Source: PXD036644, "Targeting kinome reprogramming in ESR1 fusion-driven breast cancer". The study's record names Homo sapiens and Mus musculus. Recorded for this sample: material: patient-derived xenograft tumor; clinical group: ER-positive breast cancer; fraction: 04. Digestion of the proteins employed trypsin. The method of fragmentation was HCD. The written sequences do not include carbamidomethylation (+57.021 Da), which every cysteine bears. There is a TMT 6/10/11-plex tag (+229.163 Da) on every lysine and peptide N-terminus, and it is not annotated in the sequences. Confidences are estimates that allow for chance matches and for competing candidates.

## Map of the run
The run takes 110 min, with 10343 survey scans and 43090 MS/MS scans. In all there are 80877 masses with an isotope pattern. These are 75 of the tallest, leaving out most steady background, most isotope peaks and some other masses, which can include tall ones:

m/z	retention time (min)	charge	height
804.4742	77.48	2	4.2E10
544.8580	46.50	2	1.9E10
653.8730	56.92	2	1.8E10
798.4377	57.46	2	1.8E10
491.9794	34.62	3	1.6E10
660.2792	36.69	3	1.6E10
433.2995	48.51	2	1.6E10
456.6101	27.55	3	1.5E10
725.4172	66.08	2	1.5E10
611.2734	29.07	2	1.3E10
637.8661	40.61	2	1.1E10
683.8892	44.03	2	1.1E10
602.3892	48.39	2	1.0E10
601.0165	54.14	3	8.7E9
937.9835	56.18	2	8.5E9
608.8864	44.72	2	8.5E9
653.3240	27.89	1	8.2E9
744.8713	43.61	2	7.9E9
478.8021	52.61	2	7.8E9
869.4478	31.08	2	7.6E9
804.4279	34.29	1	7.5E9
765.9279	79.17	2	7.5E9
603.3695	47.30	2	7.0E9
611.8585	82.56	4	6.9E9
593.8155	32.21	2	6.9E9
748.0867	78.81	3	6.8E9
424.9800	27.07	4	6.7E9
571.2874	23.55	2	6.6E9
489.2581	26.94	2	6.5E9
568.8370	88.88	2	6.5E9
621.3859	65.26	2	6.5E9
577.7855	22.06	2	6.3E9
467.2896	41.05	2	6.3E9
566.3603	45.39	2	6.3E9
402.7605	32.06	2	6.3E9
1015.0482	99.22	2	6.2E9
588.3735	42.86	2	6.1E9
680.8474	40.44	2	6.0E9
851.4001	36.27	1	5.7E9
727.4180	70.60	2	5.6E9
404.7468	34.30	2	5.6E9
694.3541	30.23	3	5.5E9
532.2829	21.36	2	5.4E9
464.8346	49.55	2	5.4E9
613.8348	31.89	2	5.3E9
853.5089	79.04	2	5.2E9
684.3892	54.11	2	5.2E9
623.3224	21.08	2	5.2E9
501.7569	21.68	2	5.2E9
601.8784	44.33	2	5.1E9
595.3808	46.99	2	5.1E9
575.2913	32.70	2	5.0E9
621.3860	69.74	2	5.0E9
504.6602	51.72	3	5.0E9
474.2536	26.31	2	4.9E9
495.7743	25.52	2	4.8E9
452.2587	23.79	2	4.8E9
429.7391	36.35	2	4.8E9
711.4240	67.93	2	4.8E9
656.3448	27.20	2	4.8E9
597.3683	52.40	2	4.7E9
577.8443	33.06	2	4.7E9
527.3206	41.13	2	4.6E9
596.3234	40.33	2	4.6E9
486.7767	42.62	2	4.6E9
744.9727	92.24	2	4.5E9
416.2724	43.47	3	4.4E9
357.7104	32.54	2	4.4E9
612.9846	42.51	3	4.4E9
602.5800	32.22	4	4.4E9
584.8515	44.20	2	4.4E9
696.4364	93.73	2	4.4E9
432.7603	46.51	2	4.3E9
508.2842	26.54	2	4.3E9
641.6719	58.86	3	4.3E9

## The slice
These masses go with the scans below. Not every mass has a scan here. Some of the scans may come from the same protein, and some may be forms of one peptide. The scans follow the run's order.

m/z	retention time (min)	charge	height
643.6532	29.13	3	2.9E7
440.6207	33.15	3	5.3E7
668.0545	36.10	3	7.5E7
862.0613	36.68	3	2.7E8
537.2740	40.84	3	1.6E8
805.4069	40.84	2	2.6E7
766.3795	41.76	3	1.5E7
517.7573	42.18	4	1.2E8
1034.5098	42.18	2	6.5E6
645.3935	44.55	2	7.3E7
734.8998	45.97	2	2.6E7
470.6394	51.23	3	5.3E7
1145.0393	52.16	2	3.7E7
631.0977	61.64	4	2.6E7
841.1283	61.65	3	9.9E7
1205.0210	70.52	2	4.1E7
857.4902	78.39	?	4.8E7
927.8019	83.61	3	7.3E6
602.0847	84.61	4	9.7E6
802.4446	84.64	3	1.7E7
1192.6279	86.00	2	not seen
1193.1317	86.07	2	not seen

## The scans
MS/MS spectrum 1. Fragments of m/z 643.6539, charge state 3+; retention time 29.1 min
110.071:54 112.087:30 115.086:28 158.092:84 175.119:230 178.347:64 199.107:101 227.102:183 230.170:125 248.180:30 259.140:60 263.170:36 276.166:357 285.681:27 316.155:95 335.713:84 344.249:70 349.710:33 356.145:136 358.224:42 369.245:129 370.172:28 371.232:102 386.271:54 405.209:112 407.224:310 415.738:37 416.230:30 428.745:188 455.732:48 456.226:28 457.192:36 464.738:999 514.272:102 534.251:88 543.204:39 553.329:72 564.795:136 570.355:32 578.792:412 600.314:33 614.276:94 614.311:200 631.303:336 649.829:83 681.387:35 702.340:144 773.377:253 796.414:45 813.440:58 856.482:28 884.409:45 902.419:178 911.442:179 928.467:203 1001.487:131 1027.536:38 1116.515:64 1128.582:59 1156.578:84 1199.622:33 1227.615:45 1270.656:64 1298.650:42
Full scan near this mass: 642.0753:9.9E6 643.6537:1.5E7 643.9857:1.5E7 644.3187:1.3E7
Candidate sequences:
1) RPSQDDVEAAPEETR	very strong, 99%
Fragment matches: 112.087 = immonium R-17; 158.092 = y1-17; 175.119 = y1; 199.107 = internal-PE-28; 227.102 = internal-PE; 230.170 = whole tag; 259.140 = y2-17; 276.166 = y2; 285.681 = b3^2; 316.155 = y5^2; 349.710 = b4^2; 356.145 = internal-PEE; 386.271 = b1; 405.209 = y3; 407.224 = b5^2; 455.732 = b6-18^2; 456.226 = b6-17^2; 457.192 = internal-PEET; 464.738 = b6^2; 514.272 = b7^2; 534.251 = y4; 543.204 = internal-PSQDD; 553.329 = b3-17; 570.355 = b3; 578.792 = b8^2; 614.276 = y5-17; 614.311 = b9^2; 631.303 = y5; 649.829 = b10^2; 681.387 = b4-17; 702.340 = y6; 773.377 = y7; 796.414 = b5-17; 813.440 = b5; 884.409 = y8-18; 902.419 = y8; 911.442 = b6-17; 928.467 = b6; 1001.487 = y9; 1027.536 = b7; 1116.515 = y10; 1128.582 = a8; 1156.578 = b8; 1199.622 = a9; 1227.615 = b9; 1270.656 = a10; 1298.650 = b10

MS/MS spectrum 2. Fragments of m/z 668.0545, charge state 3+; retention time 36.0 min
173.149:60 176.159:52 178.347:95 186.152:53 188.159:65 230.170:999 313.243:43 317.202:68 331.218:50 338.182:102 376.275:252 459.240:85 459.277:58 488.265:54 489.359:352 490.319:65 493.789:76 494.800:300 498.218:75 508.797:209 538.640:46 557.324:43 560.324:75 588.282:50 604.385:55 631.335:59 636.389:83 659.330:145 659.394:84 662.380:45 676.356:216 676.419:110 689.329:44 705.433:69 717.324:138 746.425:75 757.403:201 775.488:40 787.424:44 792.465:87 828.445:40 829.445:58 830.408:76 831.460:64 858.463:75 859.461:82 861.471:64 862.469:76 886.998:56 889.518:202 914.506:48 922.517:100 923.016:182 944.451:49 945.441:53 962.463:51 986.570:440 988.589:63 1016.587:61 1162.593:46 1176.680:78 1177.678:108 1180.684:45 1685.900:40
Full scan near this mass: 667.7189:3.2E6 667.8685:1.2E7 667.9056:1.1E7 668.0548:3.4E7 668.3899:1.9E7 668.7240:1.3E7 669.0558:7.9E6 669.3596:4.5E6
Candidate sequences:
1) SGNGNKPPSTDLK	very strong, 99%
Fragment matches: 230.170 = whole tag; 317.202 = b1; 376.275 = y1; 488.265 = b3; 489.359 = y2; 493.789 = y7^2; 498.218 = internal-PPSTD; 508.797 = b6^2; 557.324 = b7^2; 604.385 = y3; 631.335 = a5; 659.330 = b5; 662.380 = prec-17^3; 705.433 = y4; 757.403 = b11^2; 792.465 = y5; 889.518 = y6; 986.570 = y7; 988.589 = a6; 1016.587 = b6

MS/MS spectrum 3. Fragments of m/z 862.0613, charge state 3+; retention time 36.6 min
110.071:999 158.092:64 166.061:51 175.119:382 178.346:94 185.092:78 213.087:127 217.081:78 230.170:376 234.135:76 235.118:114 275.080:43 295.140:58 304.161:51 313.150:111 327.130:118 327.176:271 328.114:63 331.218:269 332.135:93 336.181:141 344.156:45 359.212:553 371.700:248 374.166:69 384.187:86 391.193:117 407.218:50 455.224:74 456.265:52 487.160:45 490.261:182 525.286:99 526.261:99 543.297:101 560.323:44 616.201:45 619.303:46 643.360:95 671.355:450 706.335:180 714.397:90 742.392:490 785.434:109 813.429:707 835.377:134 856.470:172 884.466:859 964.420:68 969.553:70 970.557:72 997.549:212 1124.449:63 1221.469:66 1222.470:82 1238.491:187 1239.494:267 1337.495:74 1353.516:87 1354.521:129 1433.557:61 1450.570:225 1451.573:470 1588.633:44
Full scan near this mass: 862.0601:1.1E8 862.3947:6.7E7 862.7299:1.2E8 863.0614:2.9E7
Candidate sequences:
1) EPSQAAAIHPDNCEESEVSER	very strong, 99%
Fragment matches: 110.071 = immonium H; 158.092 = y1-17; 175.119 = y1; 185.092 = internal-PS; 213.087 = internal-PD; 217.081 = internal-ES; 230.170 = whole tag; 235.118 = internal-HP; 275.080 = internal-NC; 295.140 = internal-PSQ-18; 304.161 = y2; 313.150 = internal-PSQ; 327.130 = internal-PDN; 331.218 = a1; 359.212 = b1; 374.166 = y3-17; 384.187 = internal-PSQA; 391.193 = y3; 455.224 = internal-PSQAA; 456.265 = b2; 487.160 = internal-PDNC; 490.261 = y4; 525.286 = b3-18; 526.261 = internal-PSQAAA; 543.297 = b3; 616.201 = internal-PDNCE; 619.303 = y5; 643.360 = a4; 671.355 = b4; 706.335 = y6; 714.397 = a5; 742.392 = b5; 785.434 = a6; 813.429 = b6; 835.377 = y7; 856.470 = a7; 884.466 = b7; 964.420 = y8; 969.553 = a8; 970.557 = a8 isotope; 997.549 = b8; 1124.449 = y9; 1221.469 = y10-17; 1222.470 = y10-17 isotope; 1238.491 = y10; 1239.494 = y10 isotope; 1353.516 = y11; 1354.521 = y11 isotope; 1433.557 = y12-17; 1450.570 = y12

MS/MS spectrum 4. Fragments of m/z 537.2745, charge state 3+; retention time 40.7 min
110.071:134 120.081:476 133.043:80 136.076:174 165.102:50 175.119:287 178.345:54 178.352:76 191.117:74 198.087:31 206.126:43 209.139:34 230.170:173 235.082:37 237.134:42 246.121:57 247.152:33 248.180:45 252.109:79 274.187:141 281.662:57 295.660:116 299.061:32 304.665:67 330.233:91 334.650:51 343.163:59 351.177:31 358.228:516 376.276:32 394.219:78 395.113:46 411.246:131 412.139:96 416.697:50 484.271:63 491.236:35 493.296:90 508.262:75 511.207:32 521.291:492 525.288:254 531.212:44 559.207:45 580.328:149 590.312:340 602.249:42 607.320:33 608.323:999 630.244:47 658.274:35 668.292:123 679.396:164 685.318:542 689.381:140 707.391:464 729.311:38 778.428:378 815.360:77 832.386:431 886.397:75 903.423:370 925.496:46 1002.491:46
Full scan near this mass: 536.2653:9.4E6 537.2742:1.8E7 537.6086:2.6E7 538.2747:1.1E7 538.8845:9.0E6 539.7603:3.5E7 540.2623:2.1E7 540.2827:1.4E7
Candidate sequences:
1) QYSVAFCNHVR	very strong, 99%
Fragment matches: 110.071 = immonium H; 120.081 = immonium F; 133.043 = immonium C(cam); 136.076 = immonium Y; 175.119 = y1; 206.126 = y3^2; 209.139 = internal-HV-28; 230.170 = whole tag; 237.134 = internal-HV; 252.109 = internal-NH; 274.187 = y2; 330.233 = a1; 334.650 = y5-17^2; 343.163 = y5^2; 351.177 = internal-NHV; 358.228 = b1; 394.219 = y3-17; 411.246 = y3; 412.139 = internal-CNH; 416.697 = y6^2; 493.296 = a2; 508.262 = y4-17; 511.207 = internal-CNHV; 521.291 = b2; 525.288 = y4; 559.207 = internal-FCNH; 580.328 = a3; 590.312 = b3-18; 608.323 = b3; 668.292 = y5-17; 679.396 = a4; 685.318 = y5; 689.381 = b4-18; 707.391 = b4; 778.428 = b5; 815.360 = y6-17; 832.386 = y6; 886.397 = y7-17; 903.423 = y7; 925.496 = b6; 1002.491 = y8

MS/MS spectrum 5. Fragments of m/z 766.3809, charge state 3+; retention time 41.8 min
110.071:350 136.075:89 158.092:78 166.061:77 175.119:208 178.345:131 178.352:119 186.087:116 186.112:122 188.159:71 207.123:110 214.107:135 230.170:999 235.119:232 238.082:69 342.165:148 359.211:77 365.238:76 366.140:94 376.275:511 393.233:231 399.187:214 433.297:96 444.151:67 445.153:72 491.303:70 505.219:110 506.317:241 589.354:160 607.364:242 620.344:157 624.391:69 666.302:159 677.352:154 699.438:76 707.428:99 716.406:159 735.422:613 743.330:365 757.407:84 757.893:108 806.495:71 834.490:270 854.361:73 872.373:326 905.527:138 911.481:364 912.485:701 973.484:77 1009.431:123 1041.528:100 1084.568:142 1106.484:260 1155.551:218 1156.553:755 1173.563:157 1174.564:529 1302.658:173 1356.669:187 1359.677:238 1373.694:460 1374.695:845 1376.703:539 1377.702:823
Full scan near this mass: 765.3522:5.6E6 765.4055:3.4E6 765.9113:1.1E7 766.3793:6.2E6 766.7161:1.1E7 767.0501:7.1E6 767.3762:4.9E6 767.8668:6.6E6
Candidate sequences:
1) YLTQVATGQPHEGSSYSSR	very strong, 99%
Fragment matches: 110.071 = immonium H; 136.075 = immonium Y; 158.092 = y1-17; 175.119 = y1; 230.170 = whole tag; 365.238 = a1; 393.233 = b1; 505.219 = y9^2; 506.317 = b2; 589.354 = b3-18; 607.364 = b3; 707.428 = a4; 735.422 = b4; 743.330 = y7; 806.495 = a5; 834.490 = b5; 854.361 = y8-18; 872.373 = y8; 905.527 = b6; 1009.431 = y9; 1106.484 = y10

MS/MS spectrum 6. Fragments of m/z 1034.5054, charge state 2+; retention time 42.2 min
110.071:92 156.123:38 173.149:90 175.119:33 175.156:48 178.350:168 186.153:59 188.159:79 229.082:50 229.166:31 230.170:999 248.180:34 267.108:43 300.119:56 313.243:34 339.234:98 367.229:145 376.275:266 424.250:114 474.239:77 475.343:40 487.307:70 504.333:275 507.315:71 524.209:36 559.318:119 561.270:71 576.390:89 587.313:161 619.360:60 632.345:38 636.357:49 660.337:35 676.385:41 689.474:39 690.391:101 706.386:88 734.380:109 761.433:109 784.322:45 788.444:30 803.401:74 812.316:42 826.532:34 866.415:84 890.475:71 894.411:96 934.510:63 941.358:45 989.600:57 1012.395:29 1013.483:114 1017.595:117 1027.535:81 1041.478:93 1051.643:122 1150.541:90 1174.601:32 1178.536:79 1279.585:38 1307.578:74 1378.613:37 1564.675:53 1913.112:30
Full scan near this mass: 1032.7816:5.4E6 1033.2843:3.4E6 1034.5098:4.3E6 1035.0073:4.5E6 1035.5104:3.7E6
Candidate sequences:
1) HGYFCFHEAADQK	very strong, 99%
Fragment matches: 110.071 = immonium H; 230.170 = whole tag; 267.108 = internal-HE; 339.234 = a1; 367.229 = b1; 376.275 = y1; 424.250 = b2; 487.307 = y2-17; 504.333 = y2; 559.318 = a3; 587.313 = b3; 619.360 = y3; 690.391 = y4; 706.386 = a4; 734.380 = b4; 761.433 = y5; 866.415 = a5; 890.475 = y6; 894.411 = b5; 1013.483 = a6; 1027.535 = y7; 1041.478 = b6; 1150.541 = a7; 1174.601 = y8; 1178.536 = b7; 1279.585 = a8; 1307.578 = b8; 1378.613 = b9; 1564.675 = b11

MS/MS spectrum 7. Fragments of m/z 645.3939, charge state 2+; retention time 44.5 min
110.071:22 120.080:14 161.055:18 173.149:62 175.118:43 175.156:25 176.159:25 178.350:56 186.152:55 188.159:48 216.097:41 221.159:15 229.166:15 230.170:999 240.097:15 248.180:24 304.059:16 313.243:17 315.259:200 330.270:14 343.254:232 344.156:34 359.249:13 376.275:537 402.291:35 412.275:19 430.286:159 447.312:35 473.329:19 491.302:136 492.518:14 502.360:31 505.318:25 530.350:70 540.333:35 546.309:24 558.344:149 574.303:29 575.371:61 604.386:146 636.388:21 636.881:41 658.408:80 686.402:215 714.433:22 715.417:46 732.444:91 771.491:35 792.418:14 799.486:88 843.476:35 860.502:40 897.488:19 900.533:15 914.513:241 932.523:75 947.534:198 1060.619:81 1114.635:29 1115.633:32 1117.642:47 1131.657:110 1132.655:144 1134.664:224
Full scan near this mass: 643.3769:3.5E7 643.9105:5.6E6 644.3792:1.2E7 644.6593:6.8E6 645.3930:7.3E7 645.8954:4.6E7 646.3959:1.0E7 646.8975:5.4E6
Candidate sequences:
1) LSQQLDK	very strong, 99%
Fragment matches: 216.097 = internal-SQ; 230.170 = whole tag; 315.259 = a1; 343.254 = b1; 344.156 = internal-SQQ; 359.249 = y1-17; 376.275 = y1; 402.291 = a2; 412.275 = b2-18; 430.286 = b2; 491.302 = y2; 530.350 = a3; 540.333 = b3-18; 558.344 = b3; 604.386 = y3; 636.388 = prec-18^2; 636.881 = prec-17^2; 658.408 = a4; 686.402 = b4; 714.433 = y4-18; 715.417 = y4-17; 732.444 = y4; 771.491 = a5; 799.486 = b5; 843.476 = y5-17; 860.502 = y5; 897.488 = b6-17; 914.513 = b6; 947.534 = y6

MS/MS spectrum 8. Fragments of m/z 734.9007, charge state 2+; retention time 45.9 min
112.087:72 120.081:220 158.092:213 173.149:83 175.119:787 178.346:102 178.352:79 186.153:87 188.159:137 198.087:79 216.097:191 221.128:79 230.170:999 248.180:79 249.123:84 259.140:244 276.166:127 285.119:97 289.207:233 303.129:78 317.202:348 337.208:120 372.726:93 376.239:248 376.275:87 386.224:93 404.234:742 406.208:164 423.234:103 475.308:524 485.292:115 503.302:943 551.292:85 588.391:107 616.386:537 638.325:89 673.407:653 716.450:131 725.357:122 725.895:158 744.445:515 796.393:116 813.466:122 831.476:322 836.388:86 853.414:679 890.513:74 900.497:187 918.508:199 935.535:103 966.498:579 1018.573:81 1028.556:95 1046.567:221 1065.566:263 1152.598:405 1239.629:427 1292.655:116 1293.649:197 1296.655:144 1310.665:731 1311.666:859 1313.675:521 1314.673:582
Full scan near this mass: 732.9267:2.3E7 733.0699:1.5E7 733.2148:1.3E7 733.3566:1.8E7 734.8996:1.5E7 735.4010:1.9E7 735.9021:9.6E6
Candidate sequences:
1) SSVIGASSQFTR	very strong, 99%
Fragment matches: 112.087 = immonium R-17; 120.081 = immonium F; 158.092 = y1-17; 175.119 = y1; 198.087 = internal-SQ-18; 216.097 = internal-SQ; 221.128 = internal-FT-28; 230.170 = whole tag; 249.123 = internal-FT; 259.140 = y2-17; 276.166 = y2; 285.119 = internal-SSQ-18; 289.207 = a1; 303.129 = internal-SSQ; 317.202 = b1; 376.239 = a2; 386.224 = b2-18; 404.234 = b2; 406.208 = y3-17; 423.234 = y3; 475.308 = a3; 485.292 = b3-18; 503.302 = b3; 551.292 = y4; 588.391 = a4; 616.386 = b4; 638.325 = y5; 673.407 = b5; 716.450 = a6; 725.357 = y6; 725.895 = prec-18^2; 744.445 = b6; 796.393 = y7; 813.466 = b7-18; 831.476 = b7; 836.388 = y8-17; 853.414 = y8; 890.513 = a8; 900.497 = b8-18; 918.508 = b8; 966.498 = y9; 1018.573 = a9; 1028.556 = b9-18; 1046.567 = b9; 1065.566 = y10; 1152.598 = y11

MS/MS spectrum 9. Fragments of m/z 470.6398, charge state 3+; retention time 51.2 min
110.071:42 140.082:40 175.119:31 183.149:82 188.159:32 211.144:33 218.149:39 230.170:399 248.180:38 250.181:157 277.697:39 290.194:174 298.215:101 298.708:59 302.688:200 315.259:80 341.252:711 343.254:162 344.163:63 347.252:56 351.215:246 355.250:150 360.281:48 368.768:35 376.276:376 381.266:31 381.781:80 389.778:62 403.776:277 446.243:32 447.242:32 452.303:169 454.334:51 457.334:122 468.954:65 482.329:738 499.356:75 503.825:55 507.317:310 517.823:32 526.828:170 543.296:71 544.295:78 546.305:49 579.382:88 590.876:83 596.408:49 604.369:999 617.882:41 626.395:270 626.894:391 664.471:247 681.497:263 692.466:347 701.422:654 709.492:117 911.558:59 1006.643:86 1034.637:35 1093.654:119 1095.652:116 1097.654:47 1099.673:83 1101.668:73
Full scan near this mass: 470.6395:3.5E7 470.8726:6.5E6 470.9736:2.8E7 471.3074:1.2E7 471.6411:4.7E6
Candidate sequences:
1) IRPLPPMK	very strong, 99%
Fragment matches: 183.149 = internal-PL-28; 211.144 = internal-PL; 230.170 = whole tag; 250.181 = b2^2; 290.194 = b3-17^2; 298.708 = b3^2; 302.688 = y3^2; 315.259 = a1; 343.254 = b1; 351.215 = y4^2; 355.250 = b4^2; 376.276 = y1; 403.776 = b5^2; 452.303 = b6^2; 482.329 = b2-17; 499.356 = b2; 507.317 = y2; 517.823 = b7^2; 579.382 = b3-17; 596.408 = b3; 604.369 = y3; 681.497 = a4; 692.466 = b4-17; 701.422 = y4; 709.492 = b4; 911.558 = y6; 1006.643 = a7; 1034.637 = b7

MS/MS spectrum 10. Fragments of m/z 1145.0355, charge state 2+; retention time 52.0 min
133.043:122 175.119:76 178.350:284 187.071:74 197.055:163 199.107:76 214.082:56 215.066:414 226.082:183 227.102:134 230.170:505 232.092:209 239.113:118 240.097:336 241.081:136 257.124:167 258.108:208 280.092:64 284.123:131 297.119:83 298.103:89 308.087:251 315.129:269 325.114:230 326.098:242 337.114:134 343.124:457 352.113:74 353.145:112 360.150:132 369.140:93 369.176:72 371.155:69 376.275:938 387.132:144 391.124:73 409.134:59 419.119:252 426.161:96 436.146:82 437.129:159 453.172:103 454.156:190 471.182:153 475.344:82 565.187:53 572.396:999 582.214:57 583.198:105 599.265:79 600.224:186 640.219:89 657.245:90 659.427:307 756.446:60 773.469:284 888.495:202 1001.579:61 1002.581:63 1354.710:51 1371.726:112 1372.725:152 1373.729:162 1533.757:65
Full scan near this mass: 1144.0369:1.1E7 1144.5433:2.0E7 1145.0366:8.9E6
Candidate sequences: unidentified

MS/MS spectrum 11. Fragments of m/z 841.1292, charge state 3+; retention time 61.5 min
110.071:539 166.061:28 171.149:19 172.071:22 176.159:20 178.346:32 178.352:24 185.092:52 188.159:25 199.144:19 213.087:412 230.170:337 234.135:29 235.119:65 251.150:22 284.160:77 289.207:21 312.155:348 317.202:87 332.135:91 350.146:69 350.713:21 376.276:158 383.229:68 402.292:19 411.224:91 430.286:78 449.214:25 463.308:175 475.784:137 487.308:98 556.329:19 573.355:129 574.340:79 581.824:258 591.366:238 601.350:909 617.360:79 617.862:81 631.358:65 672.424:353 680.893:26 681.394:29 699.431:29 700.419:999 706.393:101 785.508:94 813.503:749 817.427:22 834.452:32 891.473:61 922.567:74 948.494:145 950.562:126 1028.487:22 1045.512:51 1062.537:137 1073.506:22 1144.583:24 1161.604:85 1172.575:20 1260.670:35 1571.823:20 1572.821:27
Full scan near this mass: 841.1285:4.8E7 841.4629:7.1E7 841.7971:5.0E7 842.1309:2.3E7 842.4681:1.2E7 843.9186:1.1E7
Candidate sequences:
1) SLGNVIHPDVVVNGGQDQSK	very strong, 99%
Fragment matches: 110.071 = immonium H; 171.149 = internal-VV-28; 172.071 = internal-GN; 185.092 = internal-PD-28; 199.144 = internal-VV; 213.087 = internal-PD; 230.170 = whole tag; 235.119 = internal-HP; 251.150 = internal-IH; 289.207 = a1; 312.155 = internal-PDV; 317.202 = b1; 350.146 = internal-HPD; 376.276 = y1; 402.292 = a2; 411.224 = internal-PDVV; 430.286 = b2; 449.214 = internal-HPDV; 463.308 = y2; 475.784 = b7^2; 487.308 = b3; 573.355 = y3-18; 574.340 = y3-17; 581.824 = b9^2; 591.366 = y3; 601.350 = b4; 631.358 = b10^2; 672.424 = a5; 680.893 = b11^2; 681.394 = b11^2 isotope; 700.419 = b5; 706.393 = y4; 785.508 = a6; 813.503 = b6; 817.427 = y5-17; 834.452 = y5; 891.473 = y6; 922.567 = a7; 948.494 = y7; 950.562 = b7; 1045.512 = y8-17; 1062.537 = y8; 1144.583 = y9-17; 1161.604 = y9; 1260.670 = y10; 1571.823 = y13; 1572.821 = y13 isotope

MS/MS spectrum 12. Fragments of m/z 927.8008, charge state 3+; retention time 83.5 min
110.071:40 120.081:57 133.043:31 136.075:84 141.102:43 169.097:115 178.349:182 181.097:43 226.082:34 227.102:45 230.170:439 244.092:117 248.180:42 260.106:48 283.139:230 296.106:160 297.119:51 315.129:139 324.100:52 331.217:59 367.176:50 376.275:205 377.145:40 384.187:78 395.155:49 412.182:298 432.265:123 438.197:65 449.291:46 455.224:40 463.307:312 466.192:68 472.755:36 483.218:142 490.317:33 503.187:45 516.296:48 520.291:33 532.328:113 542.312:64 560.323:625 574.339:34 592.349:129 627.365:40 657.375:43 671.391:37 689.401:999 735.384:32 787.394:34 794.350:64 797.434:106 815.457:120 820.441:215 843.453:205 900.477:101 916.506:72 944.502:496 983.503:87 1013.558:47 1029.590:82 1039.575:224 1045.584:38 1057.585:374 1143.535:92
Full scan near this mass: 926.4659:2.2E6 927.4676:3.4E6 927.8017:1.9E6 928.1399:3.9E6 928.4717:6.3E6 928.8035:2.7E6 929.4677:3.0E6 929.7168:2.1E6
Candidate sequences:
1) TTQPWTIPANEAVCYMPESK	very strong, 99%
Fragment matches: 133.043 = immonium C(cam); 136.075 = immonium Y; 141.102 = internal-PA-28; 169.097 = internal-PA; 226.082 = internal-NE-18; 227.102 = internal-PE; 230.170 = whole tag; 244.092 = internal-NE; 260.106 = internal-VC; 283.139 = internal-PAN; 296.106 = internal-CY-28; 297.119 = internal-ANE-18; 315.129 = internal-ANE; 324.100 = internal-CY; 331.217 = b1; 376.275 = y1; 412.182 = internal-PANE; 432.265 = b2; 463.307 = y2; 483.218 = internal-PANEA; 532.328 = a3; 542.312 = b3-18; 560.323 = b3; 574.339 = y3-18; 592.349 = y3; 657.375 = b4; 671.391 = y4-18; 689.401 = y4; 815.457 = a5; 820.441 = y5; 843.453 = b5; 916.506 = a6; 944.502 = b6; 983.503 = y6; 1029.590 = a7; 1039.575 = b7-18; 1057.585 = b7; 1143.535 = y7

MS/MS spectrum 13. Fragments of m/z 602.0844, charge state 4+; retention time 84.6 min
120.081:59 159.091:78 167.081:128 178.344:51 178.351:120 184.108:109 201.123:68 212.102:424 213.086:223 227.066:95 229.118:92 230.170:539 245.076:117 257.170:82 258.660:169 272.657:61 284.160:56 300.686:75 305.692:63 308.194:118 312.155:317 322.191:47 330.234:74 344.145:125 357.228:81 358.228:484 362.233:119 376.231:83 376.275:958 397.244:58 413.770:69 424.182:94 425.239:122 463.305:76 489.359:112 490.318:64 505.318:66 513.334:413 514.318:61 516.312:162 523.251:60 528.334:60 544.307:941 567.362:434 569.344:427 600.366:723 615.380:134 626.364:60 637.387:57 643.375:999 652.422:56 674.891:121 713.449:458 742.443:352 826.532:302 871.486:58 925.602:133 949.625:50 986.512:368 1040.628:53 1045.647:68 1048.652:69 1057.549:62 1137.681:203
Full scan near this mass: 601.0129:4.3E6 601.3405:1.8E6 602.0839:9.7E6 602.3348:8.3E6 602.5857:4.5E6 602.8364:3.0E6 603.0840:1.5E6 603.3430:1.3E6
Candidate sequences:
1) QWVVEDAPNPDVLLSHK	very strong, 99%
Fragment matches: 159.091 = immonium W; 184.108 = internal-PN-28; 201.123 = internal-LS; 212.102 = internal-PN; 213.086 = internal-PD; 227.066 = internal-ED-18; 229.118 = internal-VE; 230.170 = whole tag; 245.076 = internal-ED; 257.170 = y2^2; 300.686 = y3^2; 312.155 = internal-PDV; 330.234 = a1; 344.145 = internal-VED; 357.228 = y4^2; 358.228 = b1; 376.275 = y1; 413.770 = y5^2; 424.182 = internal-PNPD; 425.239 = internal-PDVL; 463.305 = y6^2; 513.334 = y2; 516.312 = a2; 523.251 = internal-PNPDV; 544.307 = b2; 569.344 = y8^2; 600.366 = y3; 615.380 = a3; 626.364 = y9^2; 643.375 = b3; 674.891 = y10^2; 713.449 = y4; 742.443 = b4; 826.532 = y5; 871.486 = b5; 925.602 = y6; 986.512 = b6; 1040.628 = y7; 1057.549 = b7; 1137.681 = y8

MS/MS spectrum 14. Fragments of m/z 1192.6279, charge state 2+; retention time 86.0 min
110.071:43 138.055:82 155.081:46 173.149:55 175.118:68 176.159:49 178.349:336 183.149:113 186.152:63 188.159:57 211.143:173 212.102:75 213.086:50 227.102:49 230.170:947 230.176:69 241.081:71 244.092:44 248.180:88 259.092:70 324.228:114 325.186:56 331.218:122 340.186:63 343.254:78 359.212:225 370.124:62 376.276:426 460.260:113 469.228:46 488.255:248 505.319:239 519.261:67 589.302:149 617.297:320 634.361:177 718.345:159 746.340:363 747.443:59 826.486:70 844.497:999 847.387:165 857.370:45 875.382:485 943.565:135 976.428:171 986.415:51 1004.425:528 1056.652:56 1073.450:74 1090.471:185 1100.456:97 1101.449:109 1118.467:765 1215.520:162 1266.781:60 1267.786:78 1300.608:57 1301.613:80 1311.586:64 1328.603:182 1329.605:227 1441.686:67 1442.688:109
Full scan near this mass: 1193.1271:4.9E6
Candidate sequences:
1) EEEEEENPLLVPLEEK	very strong, 99%
Fragment matches: 183.149 = internal-PL-28; 211.143 = internal-PL; 212.102 = internal-NP; 230.170 = whole tag; 241.081 = internal-EE-18; 244.092 = internal-EN; 259.092 = internal-EE; 324.228 = internal-PLL; 325.186 = internal-NPL; 331.218 = a1; 340.186 = internal-PLE; 359.212 = b1; 376.276 = y1; 460.260 = a2; 469.228 = internal-PLEE; 488.255 = b2; 505.319 = y2; 589.302 = a3; 617.297 = b3; 634.361 = y3; 718.345 = a4; 746.340 = b4; 747.443 = y4; 826.486 = y5-18; 844.497 = y5; 847.387 = a5; 857.370 = b5-18; 875.382 = b5; 943.565 = y6; 976.428 = a6; 986.415 = b6-18; 1004.425 = b6; 1056.652 = y7; 1090.471 = a7; 1100.456 = b7-18; 1101.449 = b7-17; 1118.467 = b7; 1215.520 = b8; 1266.781 = y9; 1267.786 = y9 isotope; 1300.608 = a9; 1301.613 = a9 isotope; 1311.586 = b9-17; 1328.603 = b9; 1329.605 = b9 isotope; 1441.686 = b10; 1442.688 = b10 isotope

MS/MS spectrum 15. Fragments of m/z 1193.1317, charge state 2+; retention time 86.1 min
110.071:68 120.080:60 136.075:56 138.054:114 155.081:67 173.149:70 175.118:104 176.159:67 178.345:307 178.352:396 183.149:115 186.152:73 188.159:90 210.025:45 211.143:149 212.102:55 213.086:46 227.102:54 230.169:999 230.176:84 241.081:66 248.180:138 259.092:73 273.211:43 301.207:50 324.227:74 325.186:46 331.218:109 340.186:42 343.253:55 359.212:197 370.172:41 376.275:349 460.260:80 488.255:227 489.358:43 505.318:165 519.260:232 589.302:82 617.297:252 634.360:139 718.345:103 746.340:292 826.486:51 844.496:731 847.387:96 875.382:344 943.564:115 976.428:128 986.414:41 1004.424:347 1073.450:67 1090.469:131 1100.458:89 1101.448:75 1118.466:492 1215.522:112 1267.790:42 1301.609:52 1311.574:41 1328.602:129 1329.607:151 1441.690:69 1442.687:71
Candidate sequences:
1) EEEEEENPLLVPLEEK with an M+1 precursor	very strong, 99%
Fragment matches: 183.149 = internal-PL-28; 211.143 = internal-PL; 212.102 = internal-NP; 230.169 = whole tag; 241.081 = internal-EE-18; 259.092 = internal-EE; 324.227 = internal-PLL; 325.186 = internal-NPL; 331.218 = a1; 340.186 = internal-PLE; 359.212 = b1; 376.275 = y1; 460.260 = a2; 488.255 = b2; 505.318 = y2; 589.302 = a3; 617.297 = b3; 634.360 = y3; 718.345 = a4; 746.340 = b4; 826.486 = y5-18; 844.496 = y5; 847.387 = a5; 875.382 = b5; 943.564 = y6; 976.428 = a6; 986.414 = b6-18; 1004.424 = b6; 1090.469 = a7; 1100.458 = b7-18; 1101.448 = b7-17; 1118.466 = b7; 1215.522 = b8; 1311.574 = b9-17; 1328.602 = b9; 1329.607 = b9 isotope; 1441.690 = b10; 1442.687 = b10 isotope

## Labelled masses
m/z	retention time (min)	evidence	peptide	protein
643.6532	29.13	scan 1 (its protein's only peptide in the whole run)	RPSQDDVEAAPEETR	RECQL4 (rests on one peptide)
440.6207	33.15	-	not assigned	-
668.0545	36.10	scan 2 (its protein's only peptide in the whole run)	SGNGNKPPSTDLK	RAB13 (rests on one peptide)
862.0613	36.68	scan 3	EPSQAAAIHPDNCEESEVSER	NIBAN1
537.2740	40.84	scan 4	QYSVAFCNHVR	NIBAN1
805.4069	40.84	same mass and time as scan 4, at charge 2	QYSVAFCNHVR	NIBAN1
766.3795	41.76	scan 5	YLTQVATGQPHEGSSYSSR	MED11
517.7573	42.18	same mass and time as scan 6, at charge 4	HGYFCFHEAADQK	NIBAN1
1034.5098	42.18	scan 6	HGYFCFHEAADQK	NIBAN1
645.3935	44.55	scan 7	LSQQLDK	Gtf2f2
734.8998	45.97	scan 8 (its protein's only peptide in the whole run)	SSVIGASSQFTR	PDCL (rests on one peptide)
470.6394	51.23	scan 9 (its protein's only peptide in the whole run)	IRPLPPMK	MRPL2 (rests on one peptide)
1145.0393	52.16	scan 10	not assigned	-
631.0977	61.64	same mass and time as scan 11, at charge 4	SLGNVIHPDVVVNGGQDQSK	IARS2
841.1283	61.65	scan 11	SLGNVIHPDVVVNGGQDQSK	IARS2
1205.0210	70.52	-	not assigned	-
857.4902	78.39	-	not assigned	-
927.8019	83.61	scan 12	TTQPWTIPANEAVCYMPESK	IARS2
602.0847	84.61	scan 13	QWVVEDAPNPDVLLSHK	NIBAN1
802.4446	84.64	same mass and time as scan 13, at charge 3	QWVVEDAPNPDVLLSHK	NIBAN1
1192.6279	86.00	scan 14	EEEEEENPLLVPLEEK	FTSJ3
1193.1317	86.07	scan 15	EEEEEENPLLVPLEEK with an M+1 precursor	FTSJ3

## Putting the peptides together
- Scans 3, 4, 6 and 13: 4 peptides of Protein Niban 1 (NIBAN1, Q9BZQ8, Homo sapiens). These scans cover residues 35-45, 173-185, 751-771 and 892-908 of its 928 residues.
- Scans 11 and 12: 2 peptides of Isoleucine--tRNA ligase, mitochondrial (IARS2, Q9NSE4, Homo sapiens). These scans cover residues 298-317 and 668-687 of its 1012 residues.